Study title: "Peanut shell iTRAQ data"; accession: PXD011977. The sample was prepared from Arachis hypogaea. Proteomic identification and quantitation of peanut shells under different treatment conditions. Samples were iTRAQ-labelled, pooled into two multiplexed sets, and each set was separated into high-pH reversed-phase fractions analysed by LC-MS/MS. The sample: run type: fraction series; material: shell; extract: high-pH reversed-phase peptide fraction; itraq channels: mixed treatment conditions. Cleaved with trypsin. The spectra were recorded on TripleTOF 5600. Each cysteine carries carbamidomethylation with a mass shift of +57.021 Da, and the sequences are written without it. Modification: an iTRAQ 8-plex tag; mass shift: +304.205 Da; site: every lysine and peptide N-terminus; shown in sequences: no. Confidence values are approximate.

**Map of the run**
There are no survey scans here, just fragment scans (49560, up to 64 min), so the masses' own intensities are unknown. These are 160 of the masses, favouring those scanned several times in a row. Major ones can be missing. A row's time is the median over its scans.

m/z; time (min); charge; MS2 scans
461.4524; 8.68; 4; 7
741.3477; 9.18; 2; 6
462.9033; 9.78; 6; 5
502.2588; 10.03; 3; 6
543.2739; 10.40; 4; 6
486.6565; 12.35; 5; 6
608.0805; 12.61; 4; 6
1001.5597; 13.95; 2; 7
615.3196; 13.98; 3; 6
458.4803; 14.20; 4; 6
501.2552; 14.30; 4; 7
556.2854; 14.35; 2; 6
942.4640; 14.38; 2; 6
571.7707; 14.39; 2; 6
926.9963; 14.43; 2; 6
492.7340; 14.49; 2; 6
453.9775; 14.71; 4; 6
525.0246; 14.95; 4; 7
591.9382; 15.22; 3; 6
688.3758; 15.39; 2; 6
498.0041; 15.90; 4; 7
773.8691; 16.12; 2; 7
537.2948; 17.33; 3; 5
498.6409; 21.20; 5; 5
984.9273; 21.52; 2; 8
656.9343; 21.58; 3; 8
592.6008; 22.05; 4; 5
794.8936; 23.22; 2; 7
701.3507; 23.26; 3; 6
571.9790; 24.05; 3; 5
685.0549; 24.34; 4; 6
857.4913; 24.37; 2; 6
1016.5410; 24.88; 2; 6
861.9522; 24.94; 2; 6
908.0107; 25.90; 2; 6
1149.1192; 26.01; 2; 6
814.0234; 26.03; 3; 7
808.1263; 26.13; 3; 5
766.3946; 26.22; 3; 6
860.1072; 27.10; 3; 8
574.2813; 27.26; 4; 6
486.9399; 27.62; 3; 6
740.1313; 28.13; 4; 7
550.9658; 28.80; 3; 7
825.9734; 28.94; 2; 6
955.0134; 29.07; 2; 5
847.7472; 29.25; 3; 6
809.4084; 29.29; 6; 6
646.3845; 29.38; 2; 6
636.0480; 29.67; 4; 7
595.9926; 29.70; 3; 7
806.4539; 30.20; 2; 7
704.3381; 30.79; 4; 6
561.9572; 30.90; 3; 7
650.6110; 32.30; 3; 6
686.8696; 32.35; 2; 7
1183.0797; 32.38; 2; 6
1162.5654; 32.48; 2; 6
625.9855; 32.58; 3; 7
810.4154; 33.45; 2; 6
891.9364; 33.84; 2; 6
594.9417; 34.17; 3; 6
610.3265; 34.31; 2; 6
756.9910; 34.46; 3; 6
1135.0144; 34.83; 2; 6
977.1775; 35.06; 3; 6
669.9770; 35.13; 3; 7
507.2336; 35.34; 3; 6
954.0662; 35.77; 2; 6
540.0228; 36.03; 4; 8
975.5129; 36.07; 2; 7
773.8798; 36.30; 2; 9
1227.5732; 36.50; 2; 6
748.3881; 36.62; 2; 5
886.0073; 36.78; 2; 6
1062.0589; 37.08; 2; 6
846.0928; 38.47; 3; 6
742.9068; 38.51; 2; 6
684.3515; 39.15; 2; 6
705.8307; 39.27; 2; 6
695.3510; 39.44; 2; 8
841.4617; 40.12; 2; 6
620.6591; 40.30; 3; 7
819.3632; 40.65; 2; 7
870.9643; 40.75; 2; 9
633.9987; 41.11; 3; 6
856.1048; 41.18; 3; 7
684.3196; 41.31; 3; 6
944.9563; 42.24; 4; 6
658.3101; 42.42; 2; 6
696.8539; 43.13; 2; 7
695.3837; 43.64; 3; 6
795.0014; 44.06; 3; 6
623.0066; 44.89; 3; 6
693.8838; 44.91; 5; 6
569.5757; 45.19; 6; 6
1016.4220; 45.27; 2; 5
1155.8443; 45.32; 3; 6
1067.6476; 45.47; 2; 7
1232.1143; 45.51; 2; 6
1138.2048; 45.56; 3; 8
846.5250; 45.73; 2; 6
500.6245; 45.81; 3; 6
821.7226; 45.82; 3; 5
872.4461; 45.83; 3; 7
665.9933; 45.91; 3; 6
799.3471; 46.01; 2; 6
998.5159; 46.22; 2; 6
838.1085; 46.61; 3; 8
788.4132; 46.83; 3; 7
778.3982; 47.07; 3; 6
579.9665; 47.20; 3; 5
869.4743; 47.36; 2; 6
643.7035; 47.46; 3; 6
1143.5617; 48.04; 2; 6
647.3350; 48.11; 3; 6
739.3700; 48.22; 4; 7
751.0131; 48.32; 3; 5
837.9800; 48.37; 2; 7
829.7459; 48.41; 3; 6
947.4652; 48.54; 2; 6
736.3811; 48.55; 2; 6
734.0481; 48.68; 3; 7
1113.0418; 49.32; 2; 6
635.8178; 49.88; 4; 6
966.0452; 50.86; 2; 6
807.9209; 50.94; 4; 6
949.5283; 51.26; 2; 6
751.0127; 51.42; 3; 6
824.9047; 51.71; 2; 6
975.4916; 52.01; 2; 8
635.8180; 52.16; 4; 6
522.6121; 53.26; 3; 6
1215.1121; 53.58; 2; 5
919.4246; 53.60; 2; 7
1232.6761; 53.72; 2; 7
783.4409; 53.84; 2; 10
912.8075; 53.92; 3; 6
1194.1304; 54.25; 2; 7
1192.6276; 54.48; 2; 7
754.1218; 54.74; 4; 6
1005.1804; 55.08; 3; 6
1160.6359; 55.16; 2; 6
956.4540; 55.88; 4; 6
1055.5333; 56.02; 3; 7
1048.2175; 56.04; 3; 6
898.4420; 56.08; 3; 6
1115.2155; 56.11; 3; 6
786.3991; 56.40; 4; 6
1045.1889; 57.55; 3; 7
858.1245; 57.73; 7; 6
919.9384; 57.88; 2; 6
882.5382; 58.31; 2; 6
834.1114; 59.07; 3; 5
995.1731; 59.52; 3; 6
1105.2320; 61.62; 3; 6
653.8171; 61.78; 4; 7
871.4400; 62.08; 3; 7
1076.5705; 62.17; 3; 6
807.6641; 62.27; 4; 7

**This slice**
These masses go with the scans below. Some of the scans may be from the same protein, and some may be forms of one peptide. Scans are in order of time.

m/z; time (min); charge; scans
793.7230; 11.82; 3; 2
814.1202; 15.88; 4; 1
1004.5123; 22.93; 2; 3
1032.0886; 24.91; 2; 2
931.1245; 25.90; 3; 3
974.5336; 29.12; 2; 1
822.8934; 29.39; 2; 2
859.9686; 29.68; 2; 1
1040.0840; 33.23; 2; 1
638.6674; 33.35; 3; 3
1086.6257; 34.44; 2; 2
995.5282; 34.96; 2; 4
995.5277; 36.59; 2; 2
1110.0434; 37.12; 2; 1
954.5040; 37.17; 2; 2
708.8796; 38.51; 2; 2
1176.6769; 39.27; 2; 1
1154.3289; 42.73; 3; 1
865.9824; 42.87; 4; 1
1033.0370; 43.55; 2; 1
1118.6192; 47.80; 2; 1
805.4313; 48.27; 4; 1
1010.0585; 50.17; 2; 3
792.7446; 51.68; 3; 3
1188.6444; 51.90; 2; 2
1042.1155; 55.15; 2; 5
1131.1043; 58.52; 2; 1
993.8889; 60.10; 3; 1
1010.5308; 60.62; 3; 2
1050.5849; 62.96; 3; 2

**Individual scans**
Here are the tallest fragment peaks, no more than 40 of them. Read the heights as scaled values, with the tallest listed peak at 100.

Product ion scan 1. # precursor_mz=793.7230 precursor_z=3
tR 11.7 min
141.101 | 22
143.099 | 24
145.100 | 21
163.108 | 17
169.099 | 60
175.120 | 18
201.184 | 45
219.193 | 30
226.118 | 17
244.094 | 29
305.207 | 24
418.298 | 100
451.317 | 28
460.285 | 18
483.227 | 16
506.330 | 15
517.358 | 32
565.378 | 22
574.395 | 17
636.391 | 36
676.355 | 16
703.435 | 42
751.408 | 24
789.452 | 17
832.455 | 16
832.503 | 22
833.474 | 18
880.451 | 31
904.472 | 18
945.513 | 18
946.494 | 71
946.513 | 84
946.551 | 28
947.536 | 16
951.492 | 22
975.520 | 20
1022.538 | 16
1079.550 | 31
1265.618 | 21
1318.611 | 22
What it could be: {"IVGEENPAGEGAAEDANK": "99%"}
Fragment assignments: 141.101: int. PA-CO, 169.099: int. PA, 226.118: int. PAG, 244.094: int. EN, 305.207: tag ion, 418.298: b1+, 451.317: y1+, 517.358: b2+, 565.378: y2+, 574.395: b3+, 636.391: y3+, 703.435: b4+, 751.408: y4+, 832.455: b5+, 880.451: y5+, 946.513: b6+, 951.492: y6+, 1022.538: y7+, 1079.550: y8+, 1265.618: y10+, 1318.611: y11-H2O+

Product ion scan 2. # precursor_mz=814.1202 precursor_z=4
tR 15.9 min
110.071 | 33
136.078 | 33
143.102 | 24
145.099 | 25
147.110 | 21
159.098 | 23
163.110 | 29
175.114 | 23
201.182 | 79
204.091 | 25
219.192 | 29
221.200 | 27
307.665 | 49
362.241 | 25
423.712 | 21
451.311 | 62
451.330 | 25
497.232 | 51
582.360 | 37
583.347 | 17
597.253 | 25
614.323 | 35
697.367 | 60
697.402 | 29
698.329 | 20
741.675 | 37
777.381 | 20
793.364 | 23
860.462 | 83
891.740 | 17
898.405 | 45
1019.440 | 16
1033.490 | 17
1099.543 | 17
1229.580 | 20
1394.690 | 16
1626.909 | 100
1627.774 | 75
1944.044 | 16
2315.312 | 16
What it could be: {"GHDYSEMSLAYRPSHADATYDMK": "90%"}
Fragment assignments: 110.071: immonium H, 136.078: immonium Y, 307.665: b3++, 362.241: b1+, 423.712: b5-H2O++, 451.311: y1+, 497.232: b6++, 582.360: y2+, 597.253: b8-H2O++, 614.323: b3+, 697.402: y3+, 698.329: b10++, 777.381: b4+, 860.462: y4+

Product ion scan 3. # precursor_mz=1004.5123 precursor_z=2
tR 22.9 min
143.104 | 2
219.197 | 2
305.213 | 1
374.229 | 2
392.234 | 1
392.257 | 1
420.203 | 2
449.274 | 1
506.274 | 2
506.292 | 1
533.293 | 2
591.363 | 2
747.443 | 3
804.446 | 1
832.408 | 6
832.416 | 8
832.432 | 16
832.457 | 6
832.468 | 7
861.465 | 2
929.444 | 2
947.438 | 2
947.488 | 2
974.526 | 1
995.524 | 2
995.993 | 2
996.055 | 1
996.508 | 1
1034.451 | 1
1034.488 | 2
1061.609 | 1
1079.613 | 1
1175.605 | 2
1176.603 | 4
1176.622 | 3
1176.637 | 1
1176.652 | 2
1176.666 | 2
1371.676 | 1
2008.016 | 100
What it could be: {"SGGIQGGISN(+0.98)GEIINMR": "98%"}
Fragment assignments: 305.213: tag ion, 392.234: b1+, 420.203: y3+, 449.274: b2+, 506.292: b3+, 533.293: y4+, 747.443: b5+, 804.446: b6+, 832.432: y7+, 861.465: b7+, 929.444: y8-H2O+, 947.438: y8+, 974.526: b8+, 995.524: prec-H2O++, 995.993: prec-NH3++, 996.508: prec-NH3++ M+1, 1034.488: y9+, 1061.609: b9+, 1176.622: b10+, 1371.676: y13-H2O+

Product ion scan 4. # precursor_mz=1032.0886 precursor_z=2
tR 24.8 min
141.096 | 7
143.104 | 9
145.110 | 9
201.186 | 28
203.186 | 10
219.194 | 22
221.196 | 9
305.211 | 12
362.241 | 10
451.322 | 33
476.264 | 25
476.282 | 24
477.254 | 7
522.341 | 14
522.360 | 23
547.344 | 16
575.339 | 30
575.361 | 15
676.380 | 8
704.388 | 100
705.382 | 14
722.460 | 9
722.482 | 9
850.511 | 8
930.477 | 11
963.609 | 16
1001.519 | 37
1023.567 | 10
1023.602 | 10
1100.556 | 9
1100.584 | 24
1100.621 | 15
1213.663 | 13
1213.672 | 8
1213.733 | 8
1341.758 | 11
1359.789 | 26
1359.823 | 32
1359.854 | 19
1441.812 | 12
What it could be: {"GNVEPEAVLQTVAK": "99%"}
Fragment assignments: 305.211: tag ion, 362.241: b1+, 451.322: y1+, 476.282: b2+, 522.360: y2+, 547.344: a3+, 575.339: b3+, 704.388: b4+, 705.382: b4+ M+1, 722.482: y4+, 850.511: y5+, 930.477: b6+, 963.609: y6+, 1001.519: b7+, 1023.602: prec-NH3++, 1100.584: b8+, 1213.672: b9+, 1341.758: b10+, 1359.823: y10+

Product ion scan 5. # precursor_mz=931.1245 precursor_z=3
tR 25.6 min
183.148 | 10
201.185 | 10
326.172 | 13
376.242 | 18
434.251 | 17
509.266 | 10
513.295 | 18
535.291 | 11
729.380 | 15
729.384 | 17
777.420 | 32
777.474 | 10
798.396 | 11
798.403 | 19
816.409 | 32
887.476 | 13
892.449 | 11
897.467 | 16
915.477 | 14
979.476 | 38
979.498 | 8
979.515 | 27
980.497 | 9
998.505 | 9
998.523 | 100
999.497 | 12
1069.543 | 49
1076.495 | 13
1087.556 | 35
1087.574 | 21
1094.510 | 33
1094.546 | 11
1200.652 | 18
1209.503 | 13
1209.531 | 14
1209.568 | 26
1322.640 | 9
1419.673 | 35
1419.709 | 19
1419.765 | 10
What it could be: {"AHTDSVTAIATPIDN(+0.98)SDMIVTASR": "99%"}
Fragment assignments: 326.172: int. PID, 376.242: b1+, 513.295: b2+, 535.291: b8-H2O++, 729.384: b4+, 777.420: y7+, 798.403: b5-H2O+, 816.409: b5+, 887.476: a6+, 892.449: y8+, 897.467: b6-H2O+, 915.477: b6+, 979.498: y9+, 980.497: y9+ M+1, 998.523: b7-H2O+, 999.497: b17-NH3++, 1069.543: b8-H2O+, 1076.495: y10-H2O+, 1087.574: b8+, 1094.510: y10+, 1200.652: b9+, 1209.531: y11+, 1322.640: y12+, 1419.673: y13+

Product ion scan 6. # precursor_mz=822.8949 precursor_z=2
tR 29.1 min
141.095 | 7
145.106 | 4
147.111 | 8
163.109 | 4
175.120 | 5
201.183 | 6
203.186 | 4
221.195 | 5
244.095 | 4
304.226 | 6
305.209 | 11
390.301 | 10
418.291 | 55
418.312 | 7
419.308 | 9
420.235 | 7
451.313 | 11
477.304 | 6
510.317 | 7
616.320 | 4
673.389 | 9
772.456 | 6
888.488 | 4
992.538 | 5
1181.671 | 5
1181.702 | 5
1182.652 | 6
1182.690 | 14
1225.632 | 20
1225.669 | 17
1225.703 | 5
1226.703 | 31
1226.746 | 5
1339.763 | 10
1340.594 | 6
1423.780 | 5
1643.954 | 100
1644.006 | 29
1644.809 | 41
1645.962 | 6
What it could be: {"DVMSVAFSVDN(+0.98)R": "30%", "DAYTRDGAAGGMR": "5%", "DVMSVAFSVDNR isolated at M+1": "5%"}
Fragment assignments (first sequence): 175.120: y1+, 305.209: tag ion, 420.235: b1+, 1225.632: y11+, 1644.809: prec+

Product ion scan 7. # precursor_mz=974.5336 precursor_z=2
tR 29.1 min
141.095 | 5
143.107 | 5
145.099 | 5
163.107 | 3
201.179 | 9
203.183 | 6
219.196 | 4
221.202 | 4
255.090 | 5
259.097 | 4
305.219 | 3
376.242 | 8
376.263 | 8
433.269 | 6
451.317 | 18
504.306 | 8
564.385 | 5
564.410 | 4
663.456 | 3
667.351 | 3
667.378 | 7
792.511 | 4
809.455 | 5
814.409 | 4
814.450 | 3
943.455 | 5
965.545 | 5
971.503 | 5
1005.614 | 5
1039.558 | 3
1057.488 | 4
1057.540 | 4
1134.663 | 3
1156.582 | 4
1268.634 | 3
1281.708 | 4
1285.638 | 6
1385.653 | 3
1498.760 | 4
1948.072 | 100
What it could be: {"AGAYFENVEVIK": "99%"}
Fragment assignments: 376.242: b1+, 433.269: b2+, 451.317: y1+, 504.306: b3+, 564.410: y2+, 663.456: y3+, 667.378: b4+, 792.511: y4+, 814.450: b5+, 943.455: b6+, 965.545: prec-H2O++, 1005.614: y6+, 1057.540: b7+, 1134.663: y7+, 1156.582: b8+, 1268.634: b9-NH3+, 1281.708: y8+, 1285.638: b9+, 1498.760: y10-NH3+, 1948.072: prec+

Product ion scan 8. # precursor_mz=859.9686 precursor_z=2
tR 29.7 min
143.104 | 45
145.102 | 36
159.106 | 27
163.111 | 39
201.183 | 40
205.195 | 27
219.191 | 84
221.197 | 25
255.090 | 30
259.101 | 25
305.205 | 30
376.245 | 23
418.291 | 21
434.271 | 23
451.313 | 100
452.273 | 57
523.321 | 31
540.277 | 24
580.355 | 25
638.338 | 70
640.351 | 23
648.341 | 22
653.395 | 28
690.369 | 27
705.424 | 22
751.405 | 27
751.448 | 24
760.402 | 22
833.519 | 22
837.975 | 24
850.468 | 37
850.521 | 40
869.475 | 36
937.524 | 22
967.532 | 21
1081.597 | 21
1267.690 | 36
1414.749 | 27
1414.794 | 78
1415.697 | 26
What it could be: {"FADLVSETTK": "99%"}
Fragment assignments: 305.205: tag ion, 451.313: y1+, 452.273: b1+, 523.321: b2+, 638.338: b3+, 653.395: y3+, 751.405: b4+, 850.468: b5+, 869.475: y5+, 937.524: b6+, 1081.597: y7+, 1267.690: y9+

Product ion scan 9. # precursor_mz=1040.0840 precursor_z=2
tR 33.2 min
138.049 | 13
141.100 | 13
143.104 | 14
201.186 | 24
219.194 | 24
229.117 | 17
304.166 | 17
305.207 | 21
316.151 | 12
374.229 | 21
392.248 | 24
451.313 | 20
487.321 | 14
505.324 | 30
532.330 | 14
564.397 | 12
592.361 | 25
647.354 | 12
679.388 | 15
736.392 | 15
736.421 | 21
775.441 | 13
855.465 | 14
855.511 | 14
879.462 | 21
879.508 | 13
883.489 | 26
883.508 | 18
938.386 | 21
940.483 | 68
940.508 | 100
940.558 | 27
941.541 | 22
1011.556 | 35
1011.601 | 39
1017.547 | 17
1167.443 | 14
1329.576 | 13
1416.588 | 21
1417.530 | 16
What it could be: {"VQDQLEEAQGLLK": "90%"}
Fragment assignments: 305.207: tag ion, 451.313: y1+, 532.330: b2+, 564.397: y2+, 647.354: b3+, 775.441: b4+, 1017.547: b6+

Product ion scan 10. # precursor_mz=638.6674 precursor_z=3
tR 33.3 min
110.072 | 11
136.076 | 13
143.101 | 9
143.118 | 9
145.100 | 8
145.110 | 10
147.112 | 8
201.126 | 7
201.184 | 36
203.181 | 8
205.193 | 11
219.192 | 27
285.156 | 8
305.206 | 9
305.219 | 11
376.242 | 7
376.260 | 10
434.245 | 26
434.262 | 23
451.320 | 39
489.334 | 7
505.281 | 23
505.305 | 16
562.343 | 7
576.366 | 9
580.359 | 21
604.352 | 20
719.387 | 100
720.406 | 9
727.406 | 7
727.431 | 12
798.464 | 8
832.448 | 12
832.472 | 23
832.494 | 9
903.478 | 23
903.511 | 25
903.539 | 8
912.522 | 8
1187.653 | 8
What it could be: no confident match

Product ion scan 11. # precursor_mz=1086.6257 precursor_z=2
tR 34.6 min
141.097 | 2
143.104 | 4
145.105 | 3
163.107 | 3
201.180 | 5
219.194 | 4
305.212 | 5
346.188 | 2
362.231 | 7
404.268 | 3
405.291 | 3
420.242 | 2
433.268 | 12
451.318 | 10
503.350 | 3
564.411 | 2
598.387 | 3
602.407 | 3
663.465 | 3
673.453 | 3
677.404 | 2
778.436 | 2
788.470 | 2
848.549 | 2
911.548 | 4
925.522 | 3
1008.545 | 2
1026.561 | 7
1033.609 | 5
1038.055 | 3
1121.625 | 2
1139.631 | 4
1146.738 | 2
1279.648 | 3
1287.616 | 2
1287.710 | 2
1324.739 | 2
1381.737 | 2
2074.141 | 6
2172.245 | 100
What it could be: {"GAPFTFTLGQGQVIK": "99%"}
Fragment assignments: 305.212: tag ion, 362.231: b1+, 405.291: a2+, 433.268: b2+, 451.318: y1+, 564.411: y2+, 663.465: y3+, 677.404: b4+, 778.436: b5+, 848.549: y5+, 925.522: b6+, 1008.545: b7-H2O+, 1026.561: b7+, 1033.609: y7+, 1121.625: b8-H2O+, 1139.631: b8+, 1146.738: y8+, 1324.739: b10+, 1381.737: b11+, 2172.245: prec+

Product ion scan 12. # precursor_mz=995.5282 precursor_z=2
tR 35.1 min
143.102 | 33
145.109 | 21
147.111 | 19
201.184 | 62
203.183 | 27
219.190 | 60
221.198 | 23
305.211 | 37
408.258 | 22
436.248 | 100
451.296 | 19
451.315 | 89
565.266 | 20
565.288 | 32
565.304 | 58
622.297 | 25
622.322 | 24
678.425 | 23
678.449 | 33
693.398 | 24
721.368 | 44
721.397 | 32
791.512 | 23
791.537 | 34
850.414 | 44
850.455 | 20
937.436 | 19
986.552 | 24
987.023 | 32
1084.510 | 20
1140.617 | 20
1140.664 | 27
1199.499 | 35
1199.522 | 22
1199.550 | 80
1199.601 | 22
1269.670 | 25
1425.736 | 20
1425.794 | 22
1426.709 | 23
What it could be: {"MEGVESFDINLK": "99%"}
Fragment assignments: 305.211: tag ion, 408.258: a1+, 436.248: b1+, 451.315: y1+, 565.288: b2+, 622.322: b3+, 678.449: y3+, 721.397: b4+, 791.537: y4+, 850.414: b5+, 937.436: b6+, 986.552: prec-H2O++, 987.023: prec-NH3++, 1084.510: b7+, 1140.664: y7+, 1199.550: b8+, 1269.670: y8+, 1425.794: y10+, 1426.709: b10+

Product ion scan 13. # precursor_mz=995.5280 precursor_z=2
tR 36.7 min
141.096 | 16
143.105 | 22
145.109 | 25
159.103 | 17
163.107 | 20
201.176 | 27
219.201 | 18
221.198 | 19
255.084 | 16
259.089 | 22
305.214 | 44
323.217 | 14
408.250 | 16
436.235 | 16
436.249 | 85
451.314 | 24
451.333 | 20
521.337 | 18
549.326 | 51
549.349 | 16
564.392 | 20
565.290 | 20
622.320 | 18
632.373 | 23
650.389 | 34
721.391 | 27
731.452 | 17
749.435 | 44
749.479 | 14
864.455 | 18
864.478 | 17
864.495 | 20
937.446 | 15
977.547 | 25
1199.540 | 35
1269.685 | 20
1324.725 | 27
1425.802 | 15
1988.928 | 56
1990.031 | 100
The same precursor as scan 12, but 2 min later. Shared peaks include that scan's b2+, b3+, b4+, b6+, b8+, y1+, y8+ and y10+.
What it could be: {"MEGVESFDINLK": "99%"}
Fragment assignments: 305.214: tag ion, 408.250: a1+, 436.249: b1+, 451.314: y1+, 564.392: y2+, 565.290: b2+, 622.320: b3+, 721.391: b4+, 937.446: b6+, 1199.540: b8+, 1269.685: y8+, 1425.802: y10+

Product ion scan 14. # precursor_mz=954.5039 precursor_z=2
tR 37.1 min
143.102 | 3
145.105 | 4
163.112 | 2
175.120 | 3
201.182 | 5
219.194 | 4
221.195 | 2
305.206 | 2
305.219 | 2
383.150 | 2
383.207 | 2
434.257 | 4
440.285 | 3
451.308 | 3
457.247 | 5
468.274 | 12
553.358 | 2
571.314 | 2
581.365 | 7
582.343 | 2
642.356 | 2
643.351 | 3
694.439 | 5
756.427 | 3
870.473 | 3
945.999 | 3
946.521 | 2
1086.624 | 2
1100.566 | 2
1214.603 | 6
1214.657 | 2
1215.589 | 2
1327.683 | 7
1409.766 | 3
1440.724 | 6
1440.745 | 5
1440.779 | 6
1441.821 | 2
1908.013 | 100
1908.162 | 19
What it could be: {"YLINTENWLGPQR": "99%"}
Fragment assignments: 175.120: y1+, 305.219: tag ion, 383.207: y3-NH3+, 440.285: a1+, 457.247: y4+, 468.274: b1+, 553.358: a2+, 581.365: b2+, 694.439: b3+, 756.427: y6+, 870.473: y7+, 945.999: prec-NH3++, 1100.566: y9+, 1214.603: y10+, 1215.589: y10+ M+1, 1327.683: y11+, 1440.745: y12+

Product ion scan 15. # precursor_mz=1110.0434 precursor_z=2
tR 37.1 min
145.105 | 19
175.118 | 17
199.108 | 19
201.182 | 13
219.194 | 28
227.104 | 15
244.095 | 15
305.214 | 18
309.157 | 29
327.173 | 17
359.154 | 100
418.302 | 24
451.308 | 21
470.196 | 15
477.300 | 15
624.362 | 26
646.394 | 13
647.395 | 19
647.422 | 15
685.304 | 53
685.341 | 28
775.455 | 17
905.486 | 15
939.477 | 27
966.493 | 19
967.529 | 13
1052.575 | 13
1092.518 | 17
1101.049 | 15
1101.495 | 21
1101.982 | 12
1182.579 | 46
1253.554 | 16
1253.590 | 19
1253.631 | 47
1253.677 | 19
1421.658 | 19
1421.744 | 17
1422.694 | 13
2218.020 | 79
What it could be: {"TAFWENEAPALPTQPEN": "99%"}
Fragment assignments: 199.108: int. PT, 227.104: int. PE, 244.095: y2-H2O+, 305.214: tag ion, 359.154: y3+, 470.196: y4-NH3+, 477.300: b2+, 624.362: b3+, 685.304: y6+, 939.477: b5+, 966.493: y9+, 1101.049: prec-H2O++, 1101.495: prec-NH3++, 1101.982: prec-NH3++ M+1, 1182.579: b7+, 1253.631: b8+, 1421.658: b10+

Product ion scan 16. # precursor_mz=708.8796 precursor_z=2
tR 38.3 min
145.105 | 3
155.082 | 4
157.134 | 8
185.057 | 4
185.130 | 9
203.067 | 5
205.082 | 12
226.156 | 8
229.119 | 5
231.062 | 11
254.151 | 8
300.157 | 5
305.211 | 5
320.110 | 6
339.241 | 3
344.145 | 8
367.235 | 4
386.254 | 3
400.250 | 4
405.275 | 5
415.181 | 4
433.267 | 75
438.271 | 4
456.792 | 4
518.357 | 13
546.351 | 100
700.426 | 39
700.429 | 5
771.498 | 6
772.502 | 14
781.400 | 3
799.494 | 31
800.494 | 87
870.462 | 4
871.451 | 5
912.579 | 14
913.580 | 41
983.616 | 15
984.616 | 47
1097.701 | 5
What it could be: {"QLPGVLALDDA isolated at M+1": "40%"}
Fragment assignments: 155.082: int. PG, 157.134: int. LA-CO, 185.130: int. LA, 203.067: int. DD-CO, 205.082: y2+, 229.119: int. LD, 231.062: int. DD, 254.151: int. PGV, 300.157: int. ALD, 305.211: tag ion, 320.110: y3+, 344.145: int. LDD, 367.235: int. LPGV, 405.275: a1+, 415.181: y4-H2O+, 433.267: b1+, 438.271: int. PGVLA, 518.357: a2+, 546.351: b2+, 700.429: b4+, 771.498: a5+, 772.502: a5+ M+1, 799.494: b5+, 800.494: b5+ M+1, 870.462: y9+, 871.451: y9+ M+1, 912.579: b6+, 913.580: b6+ M+1, 983.616: b7+, 984.616: b7+ M+1

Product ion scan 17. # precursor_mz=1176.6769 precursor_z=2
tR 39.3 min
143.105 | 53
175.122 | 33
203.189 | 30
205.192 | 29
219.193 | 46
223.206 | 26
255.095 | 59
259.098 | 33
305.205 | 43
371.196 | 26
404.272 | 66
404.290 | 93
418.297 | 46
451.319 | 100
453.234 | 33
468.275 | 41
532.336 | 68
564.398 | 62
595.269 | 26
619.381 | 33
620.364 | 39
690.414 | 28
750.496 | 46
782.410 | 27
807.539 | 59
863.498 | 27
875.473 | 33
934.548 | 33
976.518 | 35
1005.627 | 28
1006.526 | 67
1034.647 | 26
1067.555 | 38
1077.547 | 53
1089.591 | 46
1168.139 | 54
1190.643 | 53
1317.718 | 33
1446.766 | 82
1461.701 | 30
What it could be: {"VQSAGQMALQQVGSVIK": "99%"}
Fragment assignments: 404.272: b1+, 451.319: y1+, 532.336: b2+, 564.398: y2+, 619.381: b3+, 690.414: b4+, 750.496: y4+, 807.539: y5+, 875.473: b6+, 1006.526: b7+, 1034.647: y7+, 1077.547: b8+, 1168.139: prec-NH3++, 1190.643: b9+, 1446.766: b11+

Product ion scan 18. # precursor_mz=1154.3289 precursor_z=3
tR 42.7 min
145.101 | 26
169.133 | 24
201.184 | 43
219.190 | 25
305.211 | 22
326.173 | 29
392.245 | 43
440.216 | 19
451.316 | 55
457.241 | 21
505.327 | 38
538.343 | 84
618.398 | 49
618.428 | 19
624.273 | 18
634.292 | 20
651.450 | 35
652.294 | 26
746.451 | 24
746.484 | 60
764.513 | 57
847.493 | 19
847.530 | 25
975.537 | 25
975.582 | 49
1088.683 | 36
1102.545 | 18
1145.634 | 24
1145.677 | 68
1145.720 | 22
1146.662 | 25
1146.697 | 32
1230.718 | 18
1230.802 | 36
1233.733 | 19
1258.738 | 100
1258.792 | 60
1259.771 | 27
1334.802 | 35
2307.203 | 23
What it could be: {"SIIQTQLGIPVENQTLSTNQNLLLSK": "99%"}
Fragment assignments: 305.211: tag ion, 326.173: int. PVE, 392.245: b1+, 440.216: int. PVEN, 451.316: y1+, 457.241: int. NQTL, 505.327: b2+, 538.343: y2+, 618.398: b3+, 651.450: y3+, 746.484: b4+, 764.513: y4+, 847.530: b5+, 975.582: b6+, 1088.683: b7+, 1145.677: b8+, 1146.662: b8+ M+1, 1146.697: b8+ M+1, 1233.733: y8+, 1258.792: b9+, 1334.802: y9+

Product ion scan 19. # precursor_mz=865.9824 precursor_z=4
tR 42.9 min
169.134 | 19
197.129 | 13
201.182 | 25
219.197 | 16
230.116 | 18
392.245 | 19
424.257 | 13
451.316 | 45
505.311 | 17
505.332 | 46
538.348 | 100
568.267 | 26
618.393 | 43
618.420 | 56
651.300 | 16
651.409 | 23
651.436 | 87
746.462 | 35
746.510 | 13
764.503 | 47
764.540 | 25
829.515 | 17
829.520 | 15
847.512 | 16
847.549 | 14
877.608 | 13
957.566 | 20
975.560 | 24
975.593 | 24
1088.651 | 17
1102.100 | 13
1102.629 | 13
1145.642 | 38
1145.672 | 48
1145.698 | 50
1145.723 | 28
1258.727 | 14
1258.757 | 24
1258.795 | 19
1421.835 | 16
The same neutral mass as scan 18, at another charge and at about the same time. Shared peaks include scan 18's b2+, b5+, b6+, b8+, y1+, y2+, y3+ and y4+.
What it could be: {"SIIQTQLGIPVENQTLSTNQNLLLSK": "99%"}
Fragment assignments: 169.134: int. PV-CO, 197.129: int. PV, 230.116: int. QT, 392.245: b1+, 451.316: y1+, 505.332: b2+, 538.348: y2+, 568.267: int. PVENQ, 618.420: b3+, 651.436: y3+, 746.462: b4+, 746.510: y4-H2O+, 764.503: y4+, 829.515: b5-H2O+, 847.512: b5+, 877.608: y5+, 957.566: b6-H2O+, 975.593: b6+, 1088.651: b7+, 1102.100: y17++, 1145.672: b8+, 1258.757: b9+, 1421.835: y10+

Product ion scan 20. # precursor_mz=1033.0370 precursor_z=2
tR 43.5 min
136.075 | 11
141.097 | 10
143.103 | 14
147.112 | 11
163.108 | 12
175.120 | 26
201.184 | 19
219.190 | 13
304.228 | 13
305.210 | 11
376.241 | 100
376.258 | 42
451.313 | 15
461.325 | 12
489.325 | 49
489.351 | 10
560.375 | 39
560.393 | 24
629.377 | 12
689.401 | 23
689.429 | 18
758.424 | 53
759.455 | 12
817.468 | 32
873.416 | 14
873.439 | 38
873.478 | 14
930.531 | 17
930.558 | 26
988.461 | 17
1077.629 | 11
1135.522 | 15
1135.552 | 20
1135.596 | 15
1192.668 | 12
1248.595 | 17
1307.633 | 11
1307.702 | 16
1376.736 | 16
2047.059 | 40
What it could be: {"ALAEQLFDDENQLVR": "99%"}
Fragment assignments: 175.120: y1+, 305.210: tag ion, 376.258: b1+, 461.325: a2+, 489.325: b2+, 560.375: b3+, 629.377: y5+, 689.401: b4+, 758.424: y6+, 817.468: b5+, 873.439: y7+, 930.558: b6+, 988.461: y8+, 1077.629: b7+, 1135.552: y9+, 1192.668: b8+, 1248.595: y10+, 1307.702: b9+, 1376.736: y11+

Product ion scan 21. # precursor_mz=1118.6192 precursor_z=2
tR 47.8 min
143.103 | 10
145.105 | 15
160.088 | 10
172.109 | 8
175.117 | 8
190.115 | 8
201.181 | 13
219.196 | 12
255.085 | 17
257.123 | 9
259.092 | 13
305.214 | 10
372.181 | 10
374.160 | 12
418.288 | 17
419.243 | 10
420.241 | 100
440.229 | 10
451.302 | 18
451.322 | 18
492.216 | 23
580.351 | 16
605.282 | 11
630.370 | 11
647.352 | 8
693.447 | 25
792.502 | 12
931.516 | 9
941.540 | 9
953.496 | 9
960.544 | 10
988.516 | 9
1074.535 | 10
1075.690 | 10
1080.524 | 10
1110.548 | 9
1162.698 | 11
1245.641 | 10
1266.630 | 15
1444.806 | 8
What it could be: {"DPLESIDSGLLVIEK": "99%"}
Fragment assignments: 305.214: tag ion, 420.241: b1+, 451.322: y1+, 580.351: y2+, 630.370: b3+, 693.447: y3+, 792.502: y4+, 941.540: b6-H2O+, 1074.535: b7+, 1075.690: y7+, 1162.698: y8+, 1444.806: b11+

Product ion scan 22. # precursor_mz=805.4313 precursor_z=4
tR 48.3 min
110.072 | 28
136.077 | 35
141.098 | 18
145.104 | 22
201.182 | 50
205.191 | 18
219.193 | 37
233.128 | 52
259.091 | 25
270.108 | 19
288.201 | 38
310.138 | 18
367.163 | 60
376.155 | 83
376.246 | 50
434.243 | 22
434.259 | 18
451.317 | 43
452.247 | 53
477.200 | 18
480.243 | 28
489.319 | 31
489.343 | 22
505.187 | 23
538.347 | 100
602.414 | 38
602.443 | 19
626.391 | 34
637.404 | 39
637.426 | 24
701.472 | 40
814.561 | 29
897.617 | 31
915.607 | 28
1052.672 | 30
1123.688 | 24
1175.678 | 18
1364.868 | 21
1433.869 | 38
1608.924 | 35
What it could be: {"ALIVLTHAQLSPPDGIPYDEFVSK": "99%"}
Fragment assignments: 110.072: immonium H, 136.077: immonium Y, 270.108: int. PDG, 310.138: int. PPD, 367.163: int. PPDG, 376.246: b1+, 451.317: y1+, 480.243: int. PPDGI, 489.343: b2+, 505.187: int. PYDE, 538.347: y2+, 602.414: b3+, 626.391: b9++, 637.426: y3+, 701.472: b4+, 814.561: b5+, 897.617: b6-H2O+, 915.607: b6+, 1052.672: b7+, 1123.688: b8+, 1364.868: b10+, 1433.869: b11-H2O+

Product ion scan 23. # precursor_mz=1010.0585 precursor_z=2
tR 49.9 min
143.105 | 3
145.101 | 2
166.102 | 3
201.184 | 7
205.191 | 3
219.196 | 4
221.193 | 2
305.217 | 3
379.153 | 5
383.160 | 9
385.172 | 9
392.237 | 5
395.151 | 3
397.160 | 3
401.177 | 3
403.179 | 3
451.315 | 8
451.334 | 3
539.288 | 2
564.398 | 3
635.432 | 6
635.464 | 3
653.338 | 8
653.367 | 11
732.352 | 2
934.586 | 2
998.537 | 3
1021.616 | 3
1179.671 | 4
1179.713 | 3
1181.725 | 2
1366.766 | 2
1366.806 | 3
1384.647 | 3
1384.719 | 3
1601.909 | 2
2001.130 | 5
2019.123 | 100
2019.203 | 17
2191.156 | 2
What it could be: {"SFNPFTSALDALK": "99%"}
Fragment assignments: 305.217: tag ion, 392.237: b1+, 451.315: y1+, 564.398: y2+, 635.432: y3+, 653.367: b3+, 934.586: y6+, 998.537: b6+, 1021.616: y7+, 1366.806: y10+, 1384.719: b10+, 2019.123: prec+

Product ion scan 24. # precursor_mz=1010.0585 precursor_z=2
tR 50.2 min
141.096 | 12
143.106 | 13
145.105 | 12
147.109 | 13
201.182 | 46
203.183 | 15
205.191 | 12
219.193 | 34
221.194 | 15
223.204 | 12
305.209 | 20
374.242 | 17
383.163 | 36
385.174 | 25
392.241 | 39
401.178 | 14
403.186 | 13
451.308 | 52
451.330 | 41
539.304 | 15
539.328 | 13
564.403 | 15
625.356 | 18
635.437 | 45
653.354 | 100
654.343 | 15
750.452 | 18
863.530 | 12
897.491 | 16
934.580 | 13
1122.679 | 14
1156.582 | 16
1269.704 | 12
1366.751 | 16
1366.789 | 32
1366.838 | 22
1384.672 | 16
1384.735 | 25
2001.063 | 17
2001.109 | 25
The same precursor as scan 23 and at about the same time. The peaks in common include that scan's b1+, b3+, b10+, y1+, y2+, y3+, y6+ and y10+.
What it could be: {"SFNPFTSALDALK": "99%"}
Fragment assignments: 305.209: tag ion, 392.241: b1+, 451.308: y1+, 539.304: b2+, 564.403: y2+, 625.356: a3+, 635.437: y3+, 653.354: b3+, 750.452: y4+, 863.530: y5+, 897.491: b5+, 934.580: y6+, 1122.679: y8+, 1156.582: b8+, 1269.704: b9+, 1366.789: y10+, 1384.735: b10+

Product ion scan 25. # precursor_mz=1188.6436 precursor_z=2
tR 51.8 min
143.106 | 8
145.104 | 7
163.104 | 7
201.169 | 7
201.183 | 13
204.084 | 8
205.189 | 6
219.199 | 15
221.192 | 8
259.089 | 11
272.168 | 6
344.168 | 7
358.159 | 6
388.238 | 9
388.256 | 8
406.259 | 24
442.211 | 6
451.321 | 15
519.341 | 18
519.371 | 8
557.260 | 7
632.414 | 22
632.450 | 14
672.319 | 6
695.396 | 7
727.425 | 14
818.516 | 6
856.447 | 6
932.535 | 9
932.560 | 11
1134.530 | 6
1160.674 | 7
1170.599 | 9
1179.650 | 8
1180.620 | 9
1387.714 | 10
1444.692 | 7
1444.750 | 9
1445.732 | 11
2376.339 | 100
What it could be: {"TIIWNGPMGVFEFEK": "99%"}
Fragment assignments: 406.259: b1+, 451.321: y1+, 519.341: b2+, 632.414: b3+, 727.425: y3+, 818.516: b4+, 856.447: y4+, 932.560: b5+, 1179.650: prec-H2O++, 1387.714: y9+, 1444.750: y10+, 1445.732: y10+ M+1

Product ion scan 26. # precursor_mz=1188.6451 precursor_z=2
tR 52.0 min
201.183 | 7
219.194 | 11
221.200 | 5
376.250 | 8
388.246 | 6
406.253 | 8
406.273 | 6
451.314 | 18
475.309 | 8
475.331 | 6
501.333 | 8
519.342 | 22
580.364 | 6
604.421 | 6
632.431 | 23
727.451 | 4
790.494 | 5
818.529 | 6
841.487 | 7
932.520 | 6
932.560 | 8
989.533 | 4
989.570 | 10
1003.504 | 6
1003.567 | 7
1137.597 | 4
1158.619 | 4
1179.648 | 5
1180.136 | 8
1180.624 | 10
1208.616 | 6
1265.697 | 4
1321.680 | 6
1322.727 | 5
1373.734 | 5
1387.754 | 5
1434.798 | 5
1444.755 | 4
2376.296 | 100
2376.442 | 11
The same precursor as scan 25 and at about the same time. The peaks in common include that scan's b1+, b2+, b4+, b5+, y1+ and y10+.
What it could be: {"TIIWNGPMGVFEFEK": "99%"}
Fragment assignments: 406.253: b1+, 451.314: y1+, 501.333: b2-H2O+, 519.342: b2+, 580.364: y2+, 604.421: a3+, 632.431: b3+, 727.451: y3+, 818.529: b4+, 932.560: b5+, 989.570: b6+, 1003.567: y5+, 1179.648: prec-H2O++, 1180.136: prec-NH3++, 1180.624: prec-NH3++ M+1, 1373.734: b10+, 1387.754: y9+, 1444.755: y10+, 2376.296: prec+

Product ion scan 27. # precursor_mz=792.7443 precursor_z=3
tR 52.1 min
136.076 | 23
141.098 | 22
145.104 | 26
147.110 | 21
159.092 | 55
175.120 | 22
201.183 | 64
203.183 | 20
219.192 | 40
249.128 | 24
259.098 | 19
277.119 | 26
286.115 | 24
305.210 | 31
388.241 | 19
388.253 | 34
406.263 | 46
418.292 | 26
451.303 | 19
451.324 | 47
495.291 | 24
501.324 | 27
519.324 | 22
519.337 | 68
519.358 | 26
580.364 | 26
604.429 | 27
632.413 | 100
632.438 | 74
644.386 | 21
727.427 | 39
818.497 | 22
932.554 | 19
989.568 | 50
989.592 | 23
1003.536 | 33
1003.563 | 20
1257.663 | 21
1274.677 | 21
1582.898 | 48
Same neutral mass as scan 25, in a different charge state and at about the same time. The peaks in common include that scan's b1+, b2+, b4+, b5+, y1+ and y3+.
What it could be: {"TIIWNGPMGVFEFEK": "99%"}
Fragment assignments: 159.092: immonium W, 277.119: int. FE, 305.210: tag ion, 406.263: b1+, 451.324: y1+, 501.324: b2-H2O+, 519.337: b2+, 580.364: y2+, 604.429: a3+, 632.438: b3+, 727.427: y3+, 818.497: b4+, 932.554: b5+, 989.568: b6+, 1003.536: y5+, 1257.663: b9-NH3+, 1274.677: b9+

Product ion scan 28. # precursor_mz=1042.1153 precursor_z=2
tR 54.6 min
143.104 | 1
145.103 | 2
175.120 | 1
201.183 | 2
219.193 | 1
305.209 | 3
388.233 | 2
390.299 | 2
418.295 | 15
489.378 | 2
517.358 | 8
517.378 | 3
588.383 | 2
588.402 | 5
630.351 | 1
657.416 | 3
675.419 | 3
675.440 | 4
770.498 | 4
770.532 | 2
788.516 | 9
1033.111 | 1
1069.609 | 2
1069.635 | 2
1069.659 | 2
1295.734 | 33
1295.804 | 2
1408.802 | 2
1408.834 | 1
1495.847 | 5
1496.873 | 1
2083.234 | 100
What it could be: {"LVASLPEGGVLLLENVR": "99%"}
Fragment assignments: 175.120: y1+, 305.209: tag ion, 388.233: y3+, 390.299: a1+, 418.295: b1+, 489.378: a2+, 517.358: b2+, 588.402: b3+, 630.351: y5+, 657.416: b4-H2O+, 675.440: b4+, 770.498: b5-H2O+, 788.516: b5+, 1033.111: prec-H2O++, 1069.635: y10+, 1295.734: y12+, 1408.802: y13+, 1495.847: y14+, 1496.873: y14+ M+1, 2083.234: prec+

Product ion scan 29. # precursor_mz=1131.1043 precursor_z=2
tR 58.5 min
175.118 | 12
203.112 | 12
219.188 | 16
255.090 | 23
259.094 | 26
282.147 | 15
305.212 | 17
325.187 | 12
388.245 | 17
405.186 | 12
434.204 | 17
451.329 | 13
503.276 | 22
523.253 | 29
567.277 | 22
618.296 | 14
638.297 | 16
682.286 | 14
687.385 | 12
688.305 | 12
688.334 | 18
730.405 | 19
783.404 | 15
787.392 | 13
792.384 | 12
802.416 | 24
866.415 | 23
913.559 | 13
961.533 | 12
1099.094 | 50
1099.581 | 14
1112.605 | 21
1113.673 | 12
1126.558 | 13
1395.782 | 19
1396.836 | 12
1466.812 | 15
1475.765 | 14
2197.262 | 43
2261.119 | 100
What it could be: {"M(+15.99)N(+0.98)DIAPNLASLIGEVVGAR": "90%"}
Fragment assignments: 175.118: y1+, 305.212: tag ion, 503.276: b2-CH4SO+, 567.277: b2+, 618.296: b3-CH4SO+, 682.286: b3+, 687.385: y7+, 783.404: y8-NH3+, 802.416: b5-CH4SO+, 866.415: b5+, 913.559: y9+, 1099.094: prec-CH4SO++, 1099.581: prec-CH4SO++ M+1, 1395.782: y14+, 1466.812: y15+

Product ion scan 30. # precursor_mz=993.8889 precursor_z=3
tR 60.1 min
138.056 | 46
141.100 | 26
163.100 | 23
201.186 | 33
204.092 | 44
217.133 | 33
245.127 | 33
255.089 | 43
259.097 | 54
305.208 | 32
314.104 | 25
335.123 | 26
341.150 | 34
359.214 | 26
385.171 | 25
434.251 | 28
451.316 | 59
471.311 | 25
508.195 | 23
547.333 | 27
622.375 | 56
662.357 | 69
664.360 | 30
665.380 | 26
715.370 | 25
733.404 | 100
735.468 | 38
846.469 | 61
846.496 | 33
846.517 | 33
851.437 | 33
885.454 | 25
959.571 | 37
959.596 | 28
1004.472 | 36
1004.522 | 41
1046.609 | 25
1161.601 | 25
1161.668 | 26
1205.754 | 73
What it could be: {"ELDALLSDESLANVPFLILGNK": "99%"}
Fragment assignments: 217.133: int. PF-CO, 245.127: int. PF, 305.208: tag ion, 434.251: b1+, 451.316: y1+, 547.333: b2+, 622.375: y3+, 662.357: b3+, 715.370: b4-H2O+, 733.404: b4+, 735.468: y4+, 846.496: b5+, 959.571: b6+, 1046.609: b7+, 1161.601: b8+, 1205.754: y8+

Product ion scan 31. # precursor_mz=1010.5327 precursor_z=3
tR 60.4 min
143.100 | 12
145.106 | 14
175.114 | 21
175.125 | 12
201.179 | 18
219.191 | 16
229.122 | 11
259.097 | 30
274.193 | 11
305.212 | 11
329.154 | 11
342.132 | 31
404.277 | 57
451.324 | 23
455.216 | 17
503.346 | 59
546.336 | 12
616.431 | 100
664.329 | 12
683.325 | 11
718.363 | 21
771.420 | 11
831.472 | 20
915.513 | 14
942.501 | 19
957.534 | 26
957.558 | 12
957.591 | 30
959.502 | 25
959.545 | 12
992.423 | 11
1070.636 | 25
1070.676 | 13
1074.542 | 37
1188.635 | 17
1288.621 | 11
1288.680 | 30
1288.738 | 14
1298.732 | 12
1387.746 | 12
What it could be: {"VVLPEDLIDNETVTLDQIESN(+0.98)IVR": "85%"}
Fragment assignments: 175.114: y1+, 229.122: int. DL, 274.193: y2+, 305.212: tag ion, 342.132: int. PED, 404.277: b1+, 455.216: int. LPED, 503.346: b2+, 616.431: b3+, 683.325: int. PEDLID, 718.363: y6+, 831.472: y7+, 942.501: y8-NH3+, 957.558: b6+, 959.502: y8+, 1070.636: b7+, 1074.542: y9+, 1288.680: y11+, 1298.732: b9+, 1387.746: y12+

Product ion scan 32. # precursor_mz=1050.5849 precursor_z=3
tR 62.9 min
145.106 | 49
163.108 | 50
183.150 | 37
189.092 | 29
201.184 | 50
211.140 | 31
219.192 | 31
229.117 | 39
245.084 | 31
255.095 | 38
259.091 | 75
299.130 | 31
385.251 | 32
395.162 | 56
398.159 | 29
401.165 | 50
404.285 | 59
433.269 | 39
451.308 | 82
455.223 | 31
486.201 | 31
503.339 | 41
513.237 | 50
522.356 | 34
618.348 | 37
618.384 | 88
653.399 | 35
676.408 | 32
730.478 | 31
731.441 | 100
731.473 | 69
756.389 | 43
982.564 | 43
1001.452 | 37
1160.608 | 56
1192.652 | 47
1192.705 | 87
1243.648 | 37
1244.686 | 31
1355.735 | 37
What it could be: {"VVDIPNSMTILDELLPISIEMAK": "90%"}
Fragment assignments: 404.285: b1+, 451.308: y1+, 503.339: b2+, 522.356: y2+, 618.384: b3+, 653.399: y3+, 731.473: b4+, 982.564: y6+, 1160.608: b8+, 1192.705: y8+, 1243.648: b9-H2O+, 1244.686: b9-NH3+

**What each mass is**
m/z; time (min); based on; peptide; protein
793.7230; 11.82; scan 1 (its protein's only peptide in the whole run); IVGEENPAGEGAAEDANK; Hyaluronan/mRNA-binding protein domain-containing protein (A0A444XDN9) (rests on one peptide)
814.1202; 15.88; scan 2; GHDYSEMSLAYRPSHADATYDMK; Chorismate synthase (A0A445BCY7)
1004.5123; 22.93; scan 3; SGGIQGGISN(+0.98)GEIINMR; Chorismate synthase (A0A445BCY7)
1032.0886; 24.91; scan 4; GNVEPEAVLQTVAK; HMA domain-containing protein (A0A445EEB0)
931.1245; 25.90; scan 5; AHTDSVTAIATPIDN(+0.98)SDMIVTASR; Uncharacterized protein (A0A444Z0X7)
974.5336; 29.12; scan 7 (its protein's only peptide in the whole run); AGAYFENVEVIK; Pectinesterase (A0A444YIK7) (rests on one peptide)
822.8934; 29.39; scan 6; DVMSVAFSVDN(+0.98)R (only a guess); Uncharacterized protein (A0A444Z0X7), if the peptide is right
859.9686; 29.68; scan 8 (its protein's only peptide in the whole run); FADLVSETTK; BSD domain-containing protein (A0A444Z417) (rests on one peptide)
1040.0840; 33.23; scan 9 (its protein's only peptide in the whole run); VQDQLEEAQGLLK; Golgin-84 (A0A445D2T1) (rests on one peptide)
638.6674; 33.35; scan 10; unknown; -
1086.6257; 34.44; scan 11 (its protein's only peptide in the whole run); GAPFTFTLGQGQVIK; peptidylprolyl isomerase (A0A445BN90) (rests on one peptide)
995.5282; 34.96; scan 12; MEGVESFDINLK; HMA domain-containing protein (A0A445EEB0)
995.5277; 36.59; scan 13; MEGVESFDINLK; HMA domain-containing protein (A0A445EEB0)
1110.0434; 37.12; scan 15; TAFWENEAPALPTQPEN; HMA domain-containing protein (A0A445EEB0)
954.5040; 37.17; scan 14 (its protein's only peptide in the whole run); YLINTENWLGPQR; a variant or close relative of Lysosomal Pro-X carboxypeptidase (A0A445ESM2) (rests on one peptide)
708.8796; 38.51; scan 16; QLPGVLALDDA isolated at M+1 (only a guess); Phosphoglycerate kinase (A0A444Y0J8), if the peptide is right
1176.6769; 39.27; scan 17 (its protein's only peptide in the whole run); VQSAGQMALQQVGSVIK; TOG domain-containing protein (A0A445CP60) (rests on one peptide)
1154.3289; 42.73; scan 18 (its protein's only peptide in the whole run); SIIQTQLGIPVENQTLSTNQNLLLSK; MPN domain-containing protein (A0A445CM59) (rests on one peptide)
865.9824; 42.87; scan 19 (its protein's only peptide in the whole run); SIIQTQLGIPVENQTLSTNQNLLLSK; MPN domain-containing protein (A0A445CM59) (rests on one peptide)
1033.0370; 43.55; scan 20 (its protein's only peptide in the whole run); ALAEQLFDDENQLVR; Chaperone protein ClpB1 (A0A445EJN5) (rests on one peptide)
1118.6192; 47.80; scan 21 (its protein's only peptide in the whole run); DPLESIDSGLLVIEK; Mg-protoporphyrin IX chelatase (A0A445DQT9) (rests on one peptide)
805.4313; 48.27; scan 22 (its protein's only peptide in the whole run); ALIVLTHAQLSPPDGIPYDEFVSK; AIG1-type G domain-containing protein (A0A445CUB1) (rests on one peptide)
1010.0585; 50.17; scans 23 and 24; SFNPFTSALDALK; Nucleolar protein 56 (A0A445ATJ3)
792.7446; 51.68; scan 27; TIIWNGPMGVFEFEK; Phosphoglycerate kinase (A0A444Y0J8)
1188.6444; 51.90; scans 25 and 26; TIIWNGPMGVFEFEK; Phosphoglycerate kinase (A0A444Y0J8)
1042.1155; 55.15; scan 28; LVASLPEGGVLLLENVR; Phosphoglycerate kinase (A0A444Y0J8)
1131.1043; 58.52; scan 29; M(+15.99)N(+0.98)DIAPNLASLIGEVVGAR; Nucleolar protein 56 (A0A445ATJ3)
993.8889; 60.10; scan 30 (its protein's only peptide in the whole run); ELDALLSDESLANVPFLILGNK; small monomeric GTPase (A0A445AWM0) (rests on one peptide)
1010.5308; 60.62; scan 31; VVLPEDLIDNETVTLDQIESN(+0.98)IVR; Chorismate synthase (A0A445BCY7)
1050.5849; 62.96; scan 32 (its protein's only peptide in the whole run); VVDIPNSMTILDELLPISIEMAK; RmlD-like substrate binding domain-containing protein (A0A445AT83) (rests on one peptide)

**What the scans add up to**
- Scans 2, 3 and 31: 3 peptides of Chorismate synthase (Ahy_A09g041490, A0A445BCY7). These scans cover residues 239-261, 310-333 and 432-448 of its 534 residues.
- Scans 4, 12, 13 and 15: 3 peptides of HMA domain-containing protein (Ahy_A02g008414, A0A445EEB0). These scans cover residues 28-39, 47-60 and 65-81 of its 121 residues.
- Scans 23, 24 and 29: 2 peptides of Nucleolar protein 56 (Ahy_B01g054228, A0A445ATJ3). These scans cover residues 49-61 and 292-310 of its 560 residues.
- Scans 25, 26, 27 and 28: 2 peptides of Phosphoglycerate kinase (Ahy_B08g090732, A0A444Y0J8). These scans cover residues 106-122 and 344-358 of its 428 residues. Scan 16 may belong here too.